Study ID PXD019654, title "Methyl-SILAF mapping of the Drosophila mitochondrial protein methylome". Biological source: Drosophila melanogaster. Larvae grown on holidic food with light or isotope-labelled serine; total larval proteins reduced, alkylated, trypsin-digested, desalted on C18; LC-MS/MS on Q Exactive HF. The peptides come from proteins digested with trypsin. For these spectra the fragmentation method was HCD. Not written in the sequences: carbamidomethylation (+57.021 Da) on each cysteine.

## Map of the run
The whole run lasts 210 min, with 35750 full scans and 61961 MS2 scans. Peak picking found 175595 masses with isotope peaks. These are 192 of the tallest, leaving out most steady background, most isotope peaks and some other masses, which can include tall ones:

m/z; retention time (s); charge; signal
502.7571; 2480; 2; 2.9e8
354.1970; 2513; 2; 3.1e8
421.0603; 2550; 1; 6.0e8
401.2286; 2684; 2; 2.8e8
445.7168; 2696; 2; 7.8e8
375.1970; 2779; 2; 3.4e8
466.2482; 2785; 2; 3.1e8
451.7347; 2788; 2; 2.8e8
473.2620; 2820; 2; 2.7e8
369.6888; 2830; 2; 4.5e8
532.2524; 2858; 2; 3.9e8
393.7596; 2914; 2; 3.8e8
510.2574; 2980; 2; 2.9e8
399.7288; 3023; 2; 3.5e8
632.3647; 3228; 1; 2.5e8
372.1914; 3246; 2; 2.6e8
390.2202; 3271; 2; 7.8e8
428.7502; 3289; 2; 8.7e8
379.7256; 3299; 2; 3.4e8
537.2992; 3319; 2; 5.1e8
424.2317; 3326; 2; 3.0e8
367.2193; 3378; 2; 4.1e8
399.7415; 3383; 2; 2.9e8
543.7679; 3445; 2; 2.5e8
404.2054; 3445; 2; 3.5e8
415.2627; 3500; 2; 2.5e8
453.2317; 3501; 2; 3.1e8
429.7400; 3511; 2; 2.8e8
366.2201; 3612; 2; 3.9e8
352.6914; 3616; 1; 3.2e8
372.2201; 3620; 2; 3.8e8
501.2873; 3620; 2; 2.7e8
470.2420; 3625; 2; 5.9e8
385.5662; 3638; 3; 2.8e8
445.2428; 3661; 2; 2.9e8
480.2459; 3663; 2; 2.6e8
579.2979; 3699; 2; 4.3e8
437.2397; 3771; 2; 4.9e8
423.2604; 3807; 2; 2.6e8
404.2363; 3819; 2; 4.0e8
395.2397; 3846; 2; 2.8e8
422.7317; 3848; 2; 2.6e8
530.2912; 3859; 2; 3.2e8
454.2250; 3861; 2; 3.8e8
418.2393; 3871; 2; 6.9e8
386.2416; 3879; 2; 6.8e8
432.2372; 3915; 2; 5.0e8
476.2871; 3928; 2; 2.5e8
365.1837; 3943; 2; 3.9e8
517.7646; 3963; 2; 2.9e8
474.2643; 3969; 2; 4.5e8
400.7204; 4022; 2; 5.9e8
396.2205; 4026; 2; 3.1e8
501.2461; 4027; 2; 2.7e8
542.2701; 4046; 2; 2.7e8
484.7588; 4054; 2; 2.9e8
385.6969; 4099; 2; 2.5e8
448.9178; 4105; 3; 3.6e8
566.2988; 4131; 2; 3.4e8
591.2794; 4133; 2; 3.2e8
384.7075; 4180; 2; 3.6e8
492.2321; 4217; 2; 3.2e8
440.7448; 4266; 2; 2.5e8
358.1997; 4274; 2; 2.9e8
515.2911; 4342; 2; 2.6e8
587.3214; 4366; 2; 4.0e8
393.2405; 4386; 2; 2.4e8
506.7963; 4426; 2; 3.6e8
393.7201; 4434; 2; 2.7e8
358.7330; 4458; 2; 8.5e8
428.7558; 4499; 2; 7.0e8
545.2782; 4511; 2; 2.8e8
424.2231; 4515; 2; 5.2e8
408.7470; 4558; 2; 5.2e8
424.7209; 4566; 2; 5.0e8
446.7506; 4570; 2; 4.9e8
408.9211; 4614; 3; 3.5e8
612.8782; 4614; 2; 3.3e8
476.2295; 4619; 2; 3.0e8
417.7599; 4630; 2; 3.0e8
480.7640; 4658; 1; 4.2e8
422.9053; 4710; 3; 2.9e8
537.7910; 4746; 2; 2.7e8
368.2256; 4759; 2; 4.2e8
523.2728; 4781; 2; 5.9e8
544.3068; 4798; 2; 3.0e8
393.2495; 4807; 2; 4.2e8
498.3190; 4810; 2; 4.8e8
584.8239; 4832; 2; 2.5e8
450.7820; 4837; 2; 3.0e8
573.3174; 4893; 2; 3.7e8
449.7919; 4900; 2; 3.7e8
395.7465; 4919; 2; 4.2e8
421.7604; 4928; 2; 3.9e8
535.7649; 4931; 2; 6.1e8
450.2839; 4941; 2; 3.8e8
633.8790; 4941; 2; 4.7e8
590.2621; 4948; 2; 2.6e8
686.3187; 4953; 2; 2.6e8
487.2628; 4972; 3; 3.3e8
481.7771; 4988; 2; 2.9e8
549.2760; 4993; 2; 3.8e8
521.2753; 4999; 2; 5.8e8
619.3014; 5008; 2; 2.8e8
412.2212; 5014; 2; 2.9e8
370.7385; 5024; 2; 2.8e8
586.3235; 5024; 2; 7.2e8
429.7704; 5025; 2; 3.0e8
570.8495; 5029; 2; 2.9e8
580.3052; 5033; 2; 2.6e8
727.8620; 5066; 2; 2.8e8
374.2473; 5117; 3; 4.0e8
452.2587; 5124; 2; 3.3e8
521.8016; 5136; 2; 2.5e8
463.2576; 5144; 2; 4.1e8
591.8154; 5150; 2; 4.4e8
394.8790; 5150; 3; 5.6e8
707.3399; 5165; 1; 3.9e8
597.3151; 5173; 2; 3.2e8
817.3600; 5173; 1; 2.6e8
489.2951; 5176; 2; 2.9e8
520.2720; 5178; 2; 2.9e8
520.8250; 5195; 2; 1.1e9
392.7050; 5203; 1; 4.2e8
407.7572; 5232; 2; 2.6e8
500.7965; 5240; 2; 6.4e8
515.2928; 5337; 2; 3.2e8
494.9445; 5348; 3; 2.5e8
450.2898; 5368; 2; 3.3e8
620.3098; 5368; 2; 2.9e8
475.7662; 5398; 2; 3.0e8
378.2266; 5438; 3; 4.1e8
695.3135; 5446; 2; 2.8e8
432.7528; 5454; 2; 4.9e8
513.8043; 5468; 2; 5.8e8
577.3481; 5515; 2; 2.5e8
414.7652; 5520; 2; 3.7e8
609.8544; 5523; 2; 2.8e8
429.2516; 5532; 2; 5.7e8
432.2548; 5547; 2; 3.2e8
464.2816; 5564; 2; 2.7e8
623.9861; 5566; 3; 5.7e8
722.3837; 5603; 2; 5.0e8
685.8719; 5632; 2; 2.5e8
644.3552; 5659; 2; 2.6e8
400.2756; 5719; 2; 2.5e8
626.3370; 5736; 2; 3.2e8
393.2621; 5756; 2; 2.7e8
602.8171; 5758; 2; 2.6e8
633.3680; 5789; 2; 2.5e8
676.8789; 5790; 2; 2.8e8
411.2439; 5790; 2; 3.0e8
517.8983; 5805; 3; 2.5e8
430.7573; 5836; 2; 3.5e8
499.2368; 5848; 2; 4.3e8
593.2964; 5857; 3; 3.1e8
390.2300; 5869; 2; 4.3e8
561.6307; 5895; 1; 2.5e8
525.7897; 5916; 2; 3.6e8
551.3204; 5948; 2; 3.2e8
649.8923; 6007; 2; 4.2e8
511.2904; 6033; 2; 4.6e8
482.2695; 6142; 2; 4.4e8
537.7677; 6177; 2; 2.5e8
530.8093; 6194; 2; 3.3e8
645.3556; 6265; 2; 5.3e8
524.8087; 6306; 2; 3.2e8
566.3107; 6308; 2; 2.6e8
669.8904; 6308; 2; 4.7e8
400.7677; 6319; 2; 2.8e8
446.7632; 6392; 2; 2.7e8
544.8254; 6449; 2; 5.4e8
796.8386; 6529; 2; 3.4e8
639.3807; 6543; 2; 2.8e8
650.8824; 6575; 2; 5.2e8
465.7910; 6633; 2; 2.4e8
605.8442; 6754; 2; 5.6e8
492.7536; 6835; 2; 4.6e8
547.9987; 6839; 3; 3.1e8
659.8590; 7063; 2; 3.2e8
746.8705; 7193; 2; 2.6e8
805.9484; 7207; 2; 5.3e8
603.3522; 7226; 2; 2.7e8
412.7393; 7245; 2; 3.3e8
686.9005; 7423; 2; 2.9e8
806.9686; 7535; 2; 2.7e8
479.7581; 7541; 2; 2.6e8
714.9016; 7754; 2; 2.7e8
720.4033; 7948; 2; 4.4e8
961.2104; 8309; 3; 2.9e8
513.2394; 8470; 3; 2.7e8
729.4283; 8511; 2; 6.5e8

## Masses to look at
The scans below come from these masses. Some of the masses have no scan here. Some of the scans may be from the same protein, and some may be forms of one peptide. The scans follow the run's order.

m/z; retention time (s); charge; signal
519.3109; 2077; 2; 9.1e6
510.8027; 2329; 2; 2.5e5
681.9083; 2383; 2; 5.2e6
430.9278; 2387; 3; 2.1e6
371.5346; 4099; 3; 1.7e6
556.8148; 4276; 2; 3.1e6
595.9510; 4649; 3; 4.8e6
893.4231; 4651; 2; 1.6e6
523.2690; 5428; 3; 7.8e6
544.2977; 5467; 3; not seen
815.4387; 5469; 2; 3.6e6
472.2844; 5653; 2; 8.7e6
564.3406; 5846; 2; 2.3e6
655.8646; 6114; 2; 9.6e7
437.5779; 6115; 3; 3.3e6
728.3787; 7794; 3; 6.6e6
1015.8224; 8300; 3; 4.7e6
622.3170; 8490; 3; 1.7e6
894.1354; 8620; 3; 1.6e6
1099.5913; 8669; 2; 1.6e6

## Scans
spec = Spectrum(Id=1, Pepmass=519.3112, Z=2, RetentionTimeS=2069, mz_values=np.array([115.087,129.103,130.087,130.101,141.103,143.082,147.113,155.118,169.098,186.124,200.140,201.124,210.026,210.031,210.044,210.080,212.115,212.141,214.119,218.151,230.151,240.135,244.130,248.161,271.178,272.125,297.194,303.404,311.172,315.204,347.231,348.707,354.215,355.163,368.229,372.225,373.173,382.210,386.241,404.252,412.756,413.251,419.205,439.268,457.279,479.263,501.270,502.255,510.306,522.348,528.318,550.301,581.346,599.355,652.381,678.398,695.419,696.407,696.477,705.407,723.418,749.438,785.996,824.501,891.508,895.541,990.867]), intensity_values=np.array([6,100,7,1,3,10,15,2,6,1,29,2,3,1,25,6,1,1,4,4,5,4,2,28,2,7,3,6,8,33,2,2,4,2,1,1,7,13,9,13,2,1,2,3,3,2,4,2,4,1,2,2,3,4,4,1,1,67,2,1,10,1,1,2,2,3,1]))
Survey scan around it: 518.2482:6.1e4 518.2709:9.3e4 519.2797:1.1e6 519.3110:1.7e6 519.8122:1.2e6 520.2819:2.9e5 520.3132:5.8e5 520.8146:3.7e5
Likeliest peptide: AAAKPAAAAPAK
Reliability: confident
Protein: dihydrolipoyllysine-residue acetyltransferase (Dlat, Q9VM14)
Peak annotations: 115.087 a(2), 129.103 y(1)-H2O, 130.087 y(1)-NH3, 143.082 b(2), 147.113 y(1), 186.124 a(3), 200.140 y(2)-H2O, 201.124 y(2)-NH3, 214.119 b(3), 218.151 y(2), 240.135 internal PAA, 271.178 internal AAK, 297.194 y(3)-H2O, 311.172 internal PAAA, 315.204 y(3), 348.707 y(8)++, 368.229 y(4)-H2O, 382.210 internal PAAAA, 386.241 y(4), 412.756 y(9)++, 439.268 b(5), 457.279 y(5), 479.263 internal PAAAAP, 510.306 b(6), 528.318 y(6), 581.346 b(7), 599.355 y(7), 652.381 b(8), 695.419 a(9), 696.407 y(8), 705.407 b(9)-H2O, 723.418 b(9), 824.501 y(9), 891.508 b(11), 895.541 y(10)

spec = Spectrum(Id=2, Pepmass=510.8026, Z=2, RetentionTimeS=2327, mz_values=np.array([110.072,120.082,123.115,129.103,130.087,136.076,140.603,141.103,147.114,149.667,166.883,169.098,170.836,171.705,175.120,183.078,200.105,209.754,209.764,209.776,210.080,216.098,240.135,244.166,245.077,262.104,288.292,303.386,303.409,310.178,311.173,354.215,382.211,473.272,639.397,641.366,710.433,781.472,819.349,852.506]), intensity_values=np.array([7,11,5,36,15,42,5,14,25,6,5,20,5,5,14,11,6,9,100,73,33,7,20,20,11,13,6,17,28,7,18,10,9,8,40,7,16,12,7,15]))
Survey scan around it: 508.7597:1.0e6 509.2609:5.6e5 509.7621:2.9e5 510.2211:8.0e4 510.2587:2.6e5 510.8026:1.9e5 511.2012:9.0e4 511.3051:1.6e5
Likeliest peptide: PAAAAPAKAPR
Reliability: confident
Protein: dihydrolipoyllysine-residue acetyltransferase (Dlat, Q9VM14)
Peak annotations: 141.103 a(2), 169.098 b(2), 175.120 y(1), 240.135 b(3), 311.173 b(4), 354.215 a(5), 382.211 b(5), 639.397 y(6), 710.433 y(7), 781.472 y(8), 852.506 y(9)

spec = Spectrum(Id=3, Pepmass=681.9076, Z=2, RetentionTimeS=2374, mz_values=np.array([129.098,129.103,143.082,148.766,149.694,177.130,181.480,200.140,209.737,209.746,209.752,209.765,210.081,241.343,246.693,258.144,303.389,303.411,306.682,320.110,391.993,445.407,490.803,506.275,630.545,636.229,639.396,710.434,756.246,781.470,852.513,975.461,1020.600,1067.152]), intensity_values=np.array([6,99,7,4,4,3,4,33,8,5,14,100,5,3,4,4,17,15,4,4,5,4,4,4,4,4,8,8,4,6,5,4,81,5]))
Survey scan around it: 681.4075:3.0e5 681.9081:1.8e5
Likeliest peptide: AAAKPAAAAPAKAPR isolated at M+1
Reliability: probable
Protein: dihydrolipoyllysine-residue acetyltransferase (Dlat, Q9VM14)
Peak annotations: 143.082 b(2), 639.396 y(6), 710.434 y(7), 781.470 y(8), 852.513 y(9), 1020.600 y(11)

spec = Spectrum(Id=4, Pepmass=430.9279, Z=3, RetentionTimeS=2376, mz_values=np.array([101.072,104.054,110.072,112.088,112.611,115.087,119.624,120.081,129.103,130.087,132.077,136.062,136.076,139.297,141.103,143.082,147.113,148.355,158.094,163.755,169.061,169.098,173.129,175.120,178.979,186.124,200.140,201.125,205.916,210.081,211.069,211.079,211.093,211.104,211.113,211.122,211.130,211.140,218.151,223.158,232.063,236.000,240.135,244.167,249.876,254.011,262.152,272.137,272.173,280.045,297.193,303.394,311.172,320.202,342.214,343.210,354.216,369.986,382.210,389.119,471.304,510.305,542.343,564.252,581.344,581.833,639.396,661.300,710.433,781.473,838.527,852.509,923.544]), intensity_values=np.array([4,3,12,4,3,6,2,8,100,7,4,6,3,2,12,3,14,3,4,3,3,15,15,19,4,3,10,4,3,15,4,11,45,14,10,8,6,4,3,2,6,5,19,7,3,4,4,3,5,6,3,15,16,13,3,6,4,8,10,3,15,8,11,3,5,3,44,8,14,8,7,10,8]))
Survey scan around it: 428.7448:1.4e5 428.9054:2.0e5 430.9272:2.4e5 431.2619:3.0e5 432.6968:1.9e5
Relative to scan 2, the neutral mass is about 270.17 Da heavier. The peaks in common include that scan's y(1), y(6), y(7), y(8) and y(9). Moved by the same mass: that scan's b(3) to 510.305 (b(6) here), b(4) to 581.344 (b(7) here).
Likeliest peptide: AAKPAAAAPAKAPR
Reliability: confident
Protein: dihydrolipoyllysine-residue acetyltransferase (Dlat, Q9VM14)
Peak annotations: 112.088 Imm-R-NH3, 115.087 a(2), 143.082 b(2), 158.094 y(1)-NH3, 175.120 y(1), 211.130 b(5)-H2O++, 240.135 internal PAA, 272.173 y(2), 297.193 internal AKP, 311.172 internal PAAA, 320.202 y(6)++, 343.210 y(3), 382.210 internal PAAAA, 471.304 y(4), 510.305 b(6), 542.343 y(5), 581.344 b(7), 639.396 y(6), 710.433 y(7), 781.473 y(8), 852.509 y(9), 923.544 y(10)

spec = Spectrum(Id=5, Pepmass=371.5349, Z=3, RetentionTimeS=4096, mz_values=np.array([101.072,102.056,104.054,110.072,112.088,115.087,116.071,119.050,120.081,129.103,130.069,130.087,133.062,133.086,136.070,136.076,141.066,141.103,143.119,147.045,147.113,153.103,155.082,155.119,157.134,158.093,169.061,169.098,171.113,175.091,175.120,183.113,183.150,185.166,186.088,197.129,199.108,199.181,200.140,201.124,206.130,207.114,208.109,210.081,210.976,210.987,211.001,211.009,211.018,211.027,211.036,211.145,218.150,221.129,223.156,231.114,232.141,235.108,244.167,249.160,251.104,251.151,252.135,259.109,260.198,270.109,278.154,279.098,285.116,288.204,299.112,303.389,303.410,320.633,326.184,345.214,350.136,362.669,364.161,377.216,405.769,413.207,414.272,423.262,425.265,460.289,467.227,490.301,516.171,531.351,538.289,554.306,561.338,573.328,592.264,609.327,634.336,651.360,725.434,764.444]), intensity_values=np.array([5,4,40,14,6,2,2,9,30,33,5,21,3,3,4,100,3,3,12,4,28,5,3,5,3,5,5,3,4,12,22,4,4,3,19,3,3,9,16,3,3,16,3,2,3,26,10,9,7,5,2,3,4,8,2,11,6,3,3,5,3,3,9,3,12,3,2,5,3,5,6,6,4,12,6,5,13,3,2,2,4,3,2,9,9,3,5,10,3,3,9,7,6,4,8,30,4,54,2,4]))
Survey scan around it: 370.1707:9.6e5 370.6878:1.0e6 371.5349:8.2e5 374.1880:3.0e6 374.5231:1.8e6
Likeliest peptide: YANLPEHIR
Reliability: confident
Protein: dihydrolipoyllysine-residue acetyltransferase (Dlat, Q9VM14)
Peak annotations: 102.056 Imm-E, 110.072 Imm-H, 112.088 Imm-R-NH3, 136.076 Imm-Y, 158.093 y(1)-NH3, 175.120 y(1), 207.114 a(2), 235.108 b(2), 288.204 y(2), 326.184 y(5)++, 364.161 internal PEH, 425.265 y(3), 554.306 y(4), 634.336 y(5)-NH3, 651.360 y(5), 764.444 y(6)

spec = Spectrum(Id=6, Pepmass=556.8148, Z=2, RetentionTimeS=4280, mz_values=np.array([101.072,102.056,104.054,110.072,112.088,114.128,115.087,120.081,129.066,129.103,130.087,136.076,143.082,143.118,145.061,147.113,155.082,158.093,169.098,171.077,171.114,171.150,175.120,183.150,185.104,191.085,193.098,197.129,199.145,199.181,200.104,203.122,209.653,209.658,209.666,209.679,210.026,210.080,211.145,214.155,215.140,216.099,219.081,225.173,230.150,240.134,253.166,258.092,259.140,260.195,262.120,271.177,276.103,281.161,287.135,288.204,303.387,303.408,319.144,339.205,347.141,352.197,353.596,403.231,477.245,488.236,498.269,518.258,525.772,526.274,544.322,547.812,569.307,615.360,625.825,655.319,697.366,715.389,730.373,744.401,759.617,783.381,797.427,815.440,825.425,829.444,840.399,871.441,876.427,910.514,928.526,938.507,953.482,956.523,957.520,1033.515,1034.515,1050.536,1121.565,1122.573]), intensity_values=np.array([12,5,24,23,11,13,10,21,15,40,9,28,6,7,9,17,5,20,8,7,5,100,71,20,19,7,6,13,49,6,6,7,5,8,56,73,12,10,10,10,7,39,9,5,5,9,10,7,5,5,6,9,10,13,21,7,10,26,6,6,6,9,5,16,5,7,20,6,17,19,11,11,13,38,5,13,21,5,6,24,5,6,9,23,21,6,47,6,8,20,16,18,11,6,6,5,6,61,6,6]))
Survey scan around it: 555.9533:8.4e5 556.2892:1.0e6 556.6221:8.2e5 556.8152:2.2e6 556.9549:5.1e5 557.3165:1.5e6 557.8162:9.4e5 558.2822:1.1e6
Likeliest peptide: (fo)-RLAEAQQLR
Reliability: probable
Protein: dihydrolipoyllysine-residue acetyltransferase (Dlat, Q9VM14)
Peak annotations: 101.072 Imm-Q, 102.056 Imm-E, 112.088 Imm-R-NH3, 158.093 y(1)-NH3, 175.120 y(1), 185.104 b(1), 271.177 y(2)-NH3, 281.161 b(2)-NH3, 288.204 y(2), 352.197 b(3)-NH3, 498.269 b(4), 544.322 y(4), 547.812 precursor-H2O++, 569.307 b(5), 615.360 y(5), 697.366 b(6), 744.401 y(6), 797.427 y(7)-H2O, 815.440 y(7), 825.425 b(7), 910.514 y(8)-H2O, 928.526 y(8), 938.507 b(8)

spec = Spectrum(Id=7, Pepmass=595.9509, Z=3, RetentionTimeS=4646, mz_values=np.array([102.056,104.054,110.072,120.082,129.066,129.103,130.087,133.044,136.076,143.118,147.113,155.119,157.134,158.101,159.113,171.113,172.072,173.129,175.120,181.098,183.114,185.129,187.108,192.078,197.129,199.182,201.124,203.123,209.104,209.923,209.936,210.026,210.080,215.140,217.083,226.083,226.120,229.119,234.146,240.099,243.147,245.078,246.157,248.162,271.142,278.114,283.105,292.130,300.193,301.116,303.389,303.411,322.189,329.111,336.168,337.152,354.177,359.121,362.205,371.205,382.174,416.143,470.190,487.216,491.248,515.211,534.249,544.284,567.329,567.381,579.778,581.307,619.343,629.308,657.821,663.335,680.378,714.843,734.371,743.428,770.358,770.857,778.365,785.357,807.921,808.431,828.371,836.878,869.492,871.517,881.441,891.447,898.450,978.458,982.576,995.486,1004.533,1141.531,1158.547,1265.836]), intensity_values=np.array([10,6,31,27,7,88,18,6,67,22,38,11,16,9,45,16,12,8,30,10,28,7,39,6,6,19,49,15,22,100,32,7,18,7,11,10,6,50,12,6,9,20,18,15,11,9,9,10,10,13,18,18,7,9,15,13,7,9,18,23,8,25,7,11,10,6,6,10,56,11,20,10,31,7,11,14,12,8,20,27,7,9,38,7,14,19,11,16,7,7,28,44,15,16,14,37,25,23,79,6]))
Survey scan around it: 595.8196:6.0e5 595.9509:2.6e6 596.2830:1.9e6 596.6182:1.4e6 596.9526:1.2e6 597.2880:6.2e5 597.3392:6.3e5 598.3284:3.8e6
Likeliest peptide: IDENGVYNFDKENTK
Reliability: confident
Protein: Dipeptidyl peptidase 3 (DppIII, Q9VHR8)
Peak annotations: 102.056 Imm-E, 120.082 Imm-F, 129.103 y(1)-H2O, 130.087 y(1)-NH3, 136.076 Imm-Y, 147.113 y(1), 201.124 a(2), 229.119 b(2), 248.162 y(2), 271.142 internal NGV, 283.105 internal ENG-H2O, 301.116 internal ENG, 359.121 internal DEN, 362.205 y(3), 416.143 internal DENG, 487.216 internal DKEN, 491.248 y(4), 579.778 y(9)++, 619.343 y(5), 629.308 y(10)++, 657.821 y(11)++, 714.843 y(12)++, 734.371 y(6), 770.358 y(13)-H2O++, 770.857 y(13)-NH3++, 828.371 y(14)-NH3++, 836.878 y(14)++, 881.441 y(7), 978.458 y(8)-NH3, 995.486 y(8), 1141.531 y(9)-NH3, 1158.547 y(9)

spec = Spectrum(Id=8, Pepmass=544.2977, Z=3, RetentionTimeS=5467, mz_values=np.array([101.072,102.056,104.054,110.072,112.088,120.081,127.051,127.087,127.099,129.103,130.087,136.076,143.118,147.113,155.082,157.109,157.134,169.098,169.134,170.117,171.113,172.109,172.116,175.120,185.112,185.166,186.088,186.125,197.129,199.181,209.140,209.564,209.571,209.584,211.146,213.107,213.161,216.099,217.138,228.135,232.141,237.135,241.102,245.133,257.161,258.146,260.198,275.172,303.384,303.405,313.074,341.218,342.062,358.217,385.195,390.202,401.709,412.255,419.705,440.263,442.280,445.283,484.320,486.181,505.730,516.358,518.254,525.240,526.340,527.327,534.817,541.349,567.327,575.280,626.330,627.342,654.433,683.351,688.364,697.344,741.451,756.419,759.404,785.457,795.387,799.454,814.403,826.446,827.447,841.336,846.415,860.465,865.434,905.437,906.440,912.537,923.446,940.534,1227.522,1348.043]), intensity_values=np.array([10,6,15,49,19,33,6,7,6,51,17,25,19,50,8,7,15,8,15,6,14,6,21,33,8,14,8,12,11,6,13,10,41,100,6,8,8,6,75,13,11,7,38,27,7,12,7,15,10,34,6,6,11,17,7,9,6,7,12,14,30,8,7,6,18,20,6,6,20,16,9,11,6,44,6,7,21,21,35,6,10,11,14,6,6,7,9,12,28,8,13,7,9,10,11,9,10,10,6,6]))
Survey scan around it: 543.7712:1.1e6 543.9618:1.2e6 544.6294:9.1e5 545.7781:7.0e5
Likeliest peptide: MILVQANTAIGQDQK isolated at M+1
Reliability: confident
Protein: Dipeptidyl peptidase 3 (DppIII, Q9VHR8)
Peak annotations: 101.072 Imm-Q, 104.054 Imm-M, 129.103 y(1)-H2O, 130.087 y(1)-NH3, 147.113 y(1), 217.138 a(2), 245.133 b(2), 257.161 y(2)-H2O, 258.146 y(2)-NH3, 275.172 y(2), 341.218 internal LVQ, 358.217 b(3), 390.202 y(3), 412.255 internal LVQA, 518.254 y(4), 575.280 y(5), 688.364 y(6), 759.404 y(7)

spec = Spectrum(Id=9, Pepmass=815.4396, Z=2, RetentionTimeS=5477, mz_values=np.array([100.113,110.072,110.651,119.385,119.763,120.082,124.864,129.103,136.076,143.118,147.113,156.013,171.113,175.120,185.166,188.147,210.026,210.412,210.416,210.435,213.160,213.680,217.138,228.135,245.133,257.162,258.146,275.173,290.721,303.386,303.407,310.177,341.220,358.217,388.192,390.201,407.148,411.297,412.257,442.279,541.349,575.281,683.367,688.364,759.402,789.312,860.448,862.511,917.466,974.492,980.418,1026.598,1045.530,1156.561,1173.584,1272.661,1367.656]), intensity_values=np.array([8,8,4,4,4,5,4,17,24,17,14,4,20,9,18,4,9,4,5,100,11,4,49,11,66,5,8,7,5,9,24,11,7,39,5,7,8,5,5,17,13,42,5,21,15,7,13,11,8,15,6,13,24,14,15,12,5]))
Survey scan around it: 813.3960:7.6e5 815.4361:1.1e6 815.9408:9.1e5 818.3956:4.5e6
Likeliest peptide: MILVQANTAIGQDQK
Reliability: confident
Protein: Dipeptidyl peptidase 3 (DppIII, Q9VHR8)
Peak annotations: 129.103 y(1)-H2O, 143.118 internal IG-CO, 147.113 y(1), 171.113 internal IG, 185.166 internal LV-CO, 213.160 internal LV, 217.138 a(2), 228.135 internal VQ, 245.133 b(2), 257.162 y(2)-H2O, 258.146 y(2)-NH3, 275.173 y(2), 341.220 internal LVQ, 358.217 b(3), 390.201 y(3), 412.257 internal LVQA, 575.281 y(5), 688.364 y(6), 759.402 y(7), 860.448 y(8), 974.492 y(9), 1045.530 y(10), 1156.561 y(11)-NH3, 1173.584 y(11), 1272.661 y(12)

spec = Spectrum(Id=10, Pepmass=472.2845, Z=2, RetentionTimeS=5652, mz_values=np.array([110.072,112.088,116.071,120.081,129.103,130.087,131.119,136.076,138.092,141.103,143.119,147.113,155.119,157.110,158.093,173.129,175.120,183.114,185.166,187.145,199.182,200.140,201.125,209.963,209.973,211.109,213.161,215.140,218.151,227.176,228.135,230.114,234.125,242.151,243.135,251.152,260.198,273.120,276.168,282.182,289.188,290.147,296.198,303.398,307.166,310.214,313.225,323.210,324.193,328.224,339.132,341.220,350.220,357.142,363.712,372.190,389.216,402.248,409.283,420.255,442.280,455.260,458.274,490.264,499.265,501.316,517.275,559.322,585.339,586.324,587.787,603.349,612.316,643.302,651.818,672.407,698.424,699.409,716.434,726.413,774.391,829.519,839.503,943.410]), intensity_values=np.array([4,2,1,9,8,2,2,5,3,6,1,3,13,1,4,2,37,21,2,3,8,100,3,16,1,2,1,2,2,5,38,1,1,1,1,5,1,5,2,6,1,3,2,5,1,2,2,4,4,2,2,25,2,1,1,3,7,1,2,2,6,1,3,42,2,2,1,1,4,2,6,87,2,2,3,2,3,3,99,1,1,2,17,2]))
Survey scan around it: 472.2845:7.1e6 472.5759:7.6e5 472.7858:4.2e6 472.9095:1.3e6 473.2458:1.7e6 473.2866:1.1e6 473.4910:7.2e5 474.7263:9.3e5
Likeliest peptide: NLLLTVDR
Reliability: confident
Protein: Dipeptidyl peptidase 3 (DppIII, Q9VHR8)
Peak annotations: 112.088 Imm-R-NH3, 157.110 y(1)-H2O, 158.093 y(1)-NH3, 173.129 internal TV-CO, 175.120 y(1), 183.114 internal TV-H2O, 187.145 internal LT-CO, 199.182 internal LL-CO, 200.140 a(2), 201.125 internal TV, 211.109 b(2)-NH3, 215.140 internal LT, 227.176 internal LL, 228.135 b(2), 273.120 y(2)-NH3, 290.147 y(2), 310.214 internal LLT-H2O, 313.225 a(3), 323.210 b(3)-H2O, 324.193 b(3)-NH3, 328.224 internal LLT, 341.220 b(3), 372.190 y(3)-NH3, 389.216 y(3), 490.264 y(4), 585.339 y(5)-H2O, 586.324 y(5)-NH3, 603.349 y(5), 698.424 y(6)-H2O, 699.409 y(6)-NH3, 716.434 y(6), 829.519 y(7)

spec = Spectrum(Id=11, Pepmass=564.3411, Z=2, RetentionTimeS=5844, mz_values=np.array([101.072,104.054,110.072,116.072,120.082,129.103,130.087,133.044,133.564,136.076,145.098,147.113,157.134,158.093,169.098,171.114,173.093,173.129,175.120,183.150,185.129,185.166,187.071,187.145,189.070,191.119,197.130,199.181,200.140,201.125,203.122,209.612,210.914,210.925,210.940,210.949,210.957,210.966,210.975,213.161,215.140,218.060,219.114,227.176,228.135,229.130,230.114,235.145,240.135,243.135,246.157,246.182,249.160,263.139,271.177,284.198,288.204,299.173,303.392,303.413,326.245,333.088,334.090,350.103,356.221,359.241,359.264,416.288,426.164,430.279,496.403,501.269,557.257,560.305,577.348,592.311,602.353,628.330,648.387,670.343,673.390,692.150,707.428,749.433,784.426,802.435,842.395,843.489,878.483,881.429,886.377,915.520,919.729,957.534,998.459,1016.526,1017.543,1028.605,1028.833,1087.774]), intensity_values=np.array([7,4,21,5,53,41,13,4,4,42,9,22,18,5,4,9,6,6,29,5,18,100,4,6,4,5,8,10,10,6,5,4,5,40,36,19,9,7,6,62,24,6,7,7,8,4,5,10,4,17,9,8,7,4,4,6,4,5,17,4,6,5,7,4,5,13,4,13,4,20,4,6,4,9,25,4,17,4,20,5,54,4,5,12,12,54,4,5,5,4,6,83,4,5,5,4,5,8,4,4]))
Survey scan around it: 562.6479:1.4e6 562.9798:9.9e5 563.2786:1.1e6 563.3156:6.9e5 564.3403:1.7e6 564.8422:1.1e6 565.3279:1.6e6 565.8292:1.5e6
Likeliest peptide: VLLEAGEGLVK
Reliability: confident
Protein: Dipeptidyl peptidase 3 (DppIII, Q9VHR8)
Peak annotations: 129.103 y(1)-H2O, 130.087 y(1)-NH3, 147.113 y(1), 185.166 a(2), 213.161 b(2), 246.182 y(2), 326.245 b(3), 356.221 internal LLE, 359.264 y(3), 416.288 y(4), 602.353 y(6), 673.390 y(7), 784.426 y(8)-H2O, 802.435 y(8), 915.520 y(9), 1028.605 y(10)

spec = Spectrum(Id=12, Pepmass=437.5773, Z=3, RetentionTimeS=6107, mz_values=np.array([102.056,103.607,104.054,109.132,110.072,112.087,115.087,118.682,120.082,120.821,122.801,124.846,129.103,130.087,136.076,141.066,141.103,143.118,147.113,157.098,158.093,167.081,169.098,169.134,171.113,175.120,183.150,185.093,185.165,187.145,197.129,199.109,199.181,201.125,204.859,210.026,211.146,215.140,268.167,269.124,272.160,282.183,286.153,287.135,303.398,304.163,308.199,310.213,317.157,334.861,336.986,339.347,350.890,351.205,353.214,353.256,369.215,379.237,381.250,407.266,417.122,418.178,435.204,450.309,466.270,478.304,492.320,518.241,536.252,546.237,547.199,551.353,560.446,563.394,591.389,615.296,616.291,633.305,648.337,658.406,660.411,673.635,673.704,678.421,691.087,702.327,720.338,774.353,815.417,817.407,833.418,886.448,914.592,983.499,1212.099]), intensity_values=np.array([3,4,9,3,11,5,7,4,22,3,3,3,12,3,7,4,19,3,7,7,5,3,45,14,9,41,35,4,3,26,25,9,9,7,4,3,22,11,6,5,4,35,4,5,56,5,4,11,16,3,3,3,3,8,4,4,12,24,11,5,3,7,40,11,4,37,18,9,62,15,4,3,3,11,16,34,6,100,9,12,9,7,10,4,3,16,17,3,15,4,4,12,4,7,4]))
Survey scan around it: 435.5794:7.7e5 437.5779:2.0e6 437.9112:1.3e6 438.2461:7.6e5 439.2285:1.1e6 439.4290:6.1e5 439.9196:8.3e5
Likeliest peptide: VPLPALSPTMER
Reliability: confident
Protein: dihydrolipoyllysine-residue acetyltransferase (Dlat, Q9VM14)
Peak annotations: 102.056 Imm-E, 104.054 Imm-M, 112.087 Imm-R-NH3, 141.103 internal PA-CO, 157.098 internal SP-CO, 158.093 y(1)-NH3, 167.081 internal SP-H2O, 169.098 internal PA, 169.134 a(2), 171.113 internal PT-CO, 175.120 y(1), 183.150 internal PL-CO, 185.093 internal SP, 197.129 b(2), 199.109 internal PT, 201.125 internal LS, 211.146 internal PL, 272.160 internal ALS, 282.183 internal LPA, 286.153 y(2)-H2O, 287.135 y(2)-NH3, 304.163 y(2), 308.199 internal PLP, 310.213 b(3), 317.157 y(5)++, 369.215 internal PALS, 379.237 internal PLPA, 407.266 b(4), 418.178 y(3)-NH3, 435.204 y(3), 450.309 a(5), 466.270 internal PALSP, 478.304 b(5), 492.320 internal PLPAL, 518.241 y(4)-H2O, 536.252 y(4), 563.394 a(6), 591.389 b(6), 615.296 y(5)-H2O, 633.305 y(5), 660.411 b(7)-H2O, 678.421 b(7), 702.327 y(6)-H2O, 720.338 y(6), 815.417 y(7)-H2O, 833.418 y(7), 886.448 y(8)-H2O, 983.499 y(9)-H2O

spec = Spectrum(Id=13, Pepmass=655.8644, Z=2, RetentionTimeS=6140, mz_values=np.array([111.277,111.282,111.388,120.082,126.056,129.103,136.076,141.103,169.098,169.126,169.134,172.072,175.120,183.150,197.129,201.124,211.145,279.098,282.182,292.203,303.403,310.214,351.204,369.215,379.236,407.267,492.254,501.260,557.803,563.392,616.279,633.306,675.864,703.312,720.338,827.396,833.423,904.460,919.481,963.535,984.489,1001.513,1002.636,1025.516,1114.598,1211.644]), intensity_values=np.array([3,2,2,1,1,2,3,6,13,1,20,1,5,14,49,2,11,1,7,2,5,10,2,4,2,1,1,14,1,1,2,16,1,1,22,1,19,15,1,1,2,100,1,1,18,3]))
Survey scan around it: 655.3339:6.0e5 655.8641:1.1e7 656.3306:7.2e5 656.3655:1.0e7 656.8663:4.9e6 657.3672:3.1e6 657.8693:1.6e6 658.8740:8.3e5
Same neutral mass as scan 12, in a different charge state. Recurring here: scan 12's b(2), b(3), b(4), y(1), y(5), y(6) and y(7).
Likeliest peptide: VPLPALSPTMER
Reliability: confident
Protein: dihydrolipoyllysine-residue acetyltransferase (Dlat, Q9VM14)
Peak annotations: 141.103 internal PA-CO, 169.098 internal PA, 169.134 a(2), 175.120 y(1), 183.150 internal PL-CO, 197.129 b(2), 201.124 internal LS, 211.145 internal PL, 282.182 internal LPA, 292.203 b(3)-H2O, 310.214 b(3), 369.215 internal PALS, 379.236 internal PLPA, 407.267 b(4), 492.254 y(9)-H2O++, 501.260 y(9)++, 557.803 y(10)++, 616.279 y(5)-NH3, 633.306 y(5), 703.312 y(6)-NH3, 720.338 y(6), 833.423 y(7), 904.460 y(8), 984.489 y(9)-NH3, 1001.513 y(9), 1114.598 y(10), 1211.644 y(11)

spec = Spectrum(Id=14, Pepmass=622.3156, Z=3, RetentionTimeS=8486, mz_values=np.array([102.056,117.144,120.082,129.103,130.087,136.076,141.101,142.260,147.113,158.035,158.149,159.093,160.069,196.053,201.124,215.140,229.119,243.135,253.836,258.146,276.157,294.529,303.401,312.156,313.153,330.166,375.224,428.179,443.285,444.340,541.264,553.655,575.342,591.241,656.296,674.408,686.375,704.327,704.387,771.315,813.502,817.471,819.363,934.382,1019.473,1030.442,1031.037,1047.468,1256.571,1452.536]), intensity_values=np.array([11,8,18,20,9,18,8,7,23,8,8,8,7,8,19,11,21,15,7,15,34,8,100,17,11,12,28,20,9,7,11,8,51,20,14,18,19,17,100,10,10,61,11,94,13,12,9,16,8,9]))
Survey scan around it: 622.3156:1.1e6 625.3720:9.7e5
Likeliest peptide: YPNTDIDDLLESIVEK isolated at M+1
Reliability: confident
Protein: Dipeptidyl peptidase 3 (DppIII, Q9VHR8)
Peak annotations: 102.056 Imm-E, 129.103 y(1)-H2O, 130.087 y(1)-NH3, 136.076 Imm-Y, 147.113 y(1), 201.124 internal SI, 215.140 internal LE-CO, 229.119 internal DI, 243.135 internal LE, 258.146 y(2)-H2O, 276.157 y(2), 312.156 internal TDI-H2O, 313.153 internal PNT, 330.166 internal TDI, 375.224 y(3), 428.179 internal PNTD, 541.264 internal PNTDI, 575.342 y(5), 591.241 b(5), 656.296 internal PNTDID, 686.375 y(6)-H2O, 704.327 b(6), 704.387 y(6), 817.471 y(7), 819.363 b(7), 934.382 b(8), 1019.473 a(9), 1030.442 b(9)-NH3, 1047.468 b(9)

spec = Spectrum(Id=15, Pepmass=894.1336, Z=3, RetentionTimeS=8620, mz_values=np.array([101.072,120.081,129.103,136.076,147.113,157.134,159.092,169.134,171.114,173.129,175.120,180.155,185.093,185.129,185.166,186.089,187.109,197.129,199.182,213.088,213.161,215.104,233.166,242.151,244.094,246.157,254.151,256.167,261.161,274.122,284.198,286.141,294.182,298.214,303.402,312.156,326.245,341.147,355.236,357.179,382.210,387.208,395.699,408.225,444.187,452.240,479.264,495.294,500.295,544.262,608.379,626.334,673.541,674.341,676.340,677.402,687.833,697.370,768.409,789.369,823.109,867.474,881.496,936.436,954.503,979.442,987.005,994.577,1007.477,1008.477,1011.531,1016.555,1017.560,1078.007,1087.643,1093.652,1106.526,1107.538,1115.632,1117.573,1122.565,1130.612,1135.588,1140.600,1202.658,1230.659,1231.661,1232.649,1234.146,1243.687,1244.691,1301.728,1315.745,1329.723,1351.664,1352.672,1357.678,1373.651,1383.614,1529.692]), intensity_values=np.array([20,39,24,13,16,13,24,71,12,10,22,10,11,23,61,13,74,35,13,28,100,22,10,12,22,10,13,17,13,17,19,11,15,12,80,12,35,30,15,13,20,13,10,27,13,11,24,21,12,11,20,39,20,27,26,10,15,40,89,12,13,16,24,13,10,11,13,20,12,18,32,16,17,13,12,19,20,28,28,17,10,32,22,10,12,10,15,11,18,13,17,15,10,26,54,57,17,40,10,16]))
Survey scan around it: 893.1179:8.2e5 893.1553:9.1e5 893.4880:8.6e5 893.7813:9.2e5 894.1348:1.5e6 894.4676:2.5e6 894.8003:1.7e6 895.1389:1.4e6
Likeliest peptide: none found

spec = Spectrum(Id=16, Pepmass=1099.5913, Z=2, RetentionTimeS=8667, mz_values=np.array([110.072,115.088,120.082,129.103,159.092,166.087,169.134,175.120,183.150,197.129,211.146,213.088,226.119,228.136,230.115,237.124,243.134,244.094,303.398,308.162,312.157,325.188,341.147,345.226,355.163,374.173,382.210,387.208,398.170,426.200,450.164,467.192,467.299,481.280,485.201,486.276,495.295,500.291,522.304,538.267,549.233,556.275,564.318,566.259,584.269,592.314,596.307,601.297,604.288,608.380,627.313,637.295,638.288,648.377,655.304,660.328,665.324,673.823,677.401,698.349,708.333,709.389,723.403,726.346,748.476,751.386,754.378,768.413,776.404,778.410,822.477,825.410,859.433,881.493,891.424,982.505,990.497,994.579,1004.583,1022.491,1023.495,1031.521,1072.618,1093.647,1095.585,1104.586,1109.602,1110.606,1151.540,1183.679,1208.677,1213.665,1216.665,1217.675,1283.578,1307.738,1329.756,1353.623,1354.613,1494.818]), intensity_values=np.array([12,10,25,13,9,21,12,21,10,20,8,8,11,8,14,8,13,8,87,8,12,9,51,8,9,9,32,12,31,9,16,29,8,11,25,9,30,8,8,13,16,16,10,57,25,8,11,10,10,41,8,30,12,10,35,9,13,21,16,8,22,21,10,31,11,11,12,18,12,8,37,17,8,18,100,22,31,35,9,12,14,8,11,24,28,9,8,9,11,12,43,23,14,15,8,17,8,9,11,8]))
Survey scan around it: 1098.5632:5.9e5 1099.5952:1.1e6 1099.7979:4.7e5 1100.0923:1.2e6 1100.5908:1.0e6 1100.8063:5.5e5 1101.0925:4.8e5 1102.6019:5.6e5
Likeliest peptide: DVPVGQLLCIIVPDQGSVAAF
Reliability: confident
Protein: dihydrolipoyllysine-residue acetyltransferase (Dlat, Q9VM14)
Peak annotations: 120.082 Imm-F, 166.087 y(1), 237.124 y(2), 308.162 y(3), 312.157 b(3), 341.147 internal PDQ, 382.210 internal PVGQ, 387.208 internal LLC, 398.170 internal PDQG, 485.201 internal PDQGS, 486.276 internal CIIV, 495.295 internal PVGQL, 500.291 internal LLCI, 584.269 internal PDQGSV, 596.307 b(6), 608.380 internal PVGQLL, 709.389 b(7), 822.477 b(8), 891.424 y(9), 982.505 b(9), 990.497 y(10), 1095.585 b(10), 1208.677 b(11), 1216.665 y(12), 1217.675 y(12) M+1, 1307.738 b(12)

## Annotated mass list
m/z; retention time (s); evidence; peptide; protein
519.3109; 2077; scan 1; AAAKPAAAAPAK; Dlat
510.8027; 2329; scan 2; PAAAAPAKAPR; Dlat
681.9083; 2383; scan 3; AAAKPAAAAPAKAPR isolated at M+1; Dlat
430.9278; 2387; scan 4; AAKPAAAAPAKAPR; Dlat
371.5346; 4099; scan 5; YANLPEHIR; Dlat
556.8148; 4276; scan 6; (fo)-RLAEAQQLR; Dlat
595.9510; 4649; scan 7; IDENGVYNFDKENTK; DppIII
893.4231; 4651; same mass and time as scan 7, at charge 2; IDENGVYNFDKENTK; DppIII
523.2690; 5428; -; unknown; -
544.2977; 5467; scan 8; MILVQANTAIGQDQK isolated at M+1; DppIII
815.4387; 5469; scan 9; MILVQANTAIGQDQK; DppIII
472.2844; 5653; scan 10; NLLLTVDR; DppIII
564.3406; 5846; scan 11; VLLEAGEGLVK; DppIII
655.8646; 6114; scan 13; VPLPALSPTMER; Dlat
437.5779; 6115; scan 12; VPLPALSPTMER; Dlat
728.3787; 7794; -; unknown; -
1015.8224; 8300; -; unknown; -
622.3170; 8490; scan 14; YPNTDIDDLLESIVEK isolated at M+1; DppIII
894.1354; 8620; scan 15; unknown; -
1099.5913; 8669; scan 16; DVPVGQLLCIIVPDQGSVAAF; Dlat

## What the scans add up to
- Scans 1, 2, 3, 4, 5, 6, 12, 13 and 16: 8 peptides of dihydrolipoyllysine-residue acetyltransferase (Dlat, Q9VM14). These scans cover residues 74-94, 145-165, 233-241 and 263-277 of its 512 residues.
- Scans 7, 8, 9, 10, 11 and 14: 5 peptides of Dipeptidyl peptidase 3 (DppIII, Q9VHR8). These scans cover residues 519-533, 636-646, 655-662, 725-739 and 760-775 of its 786 residues.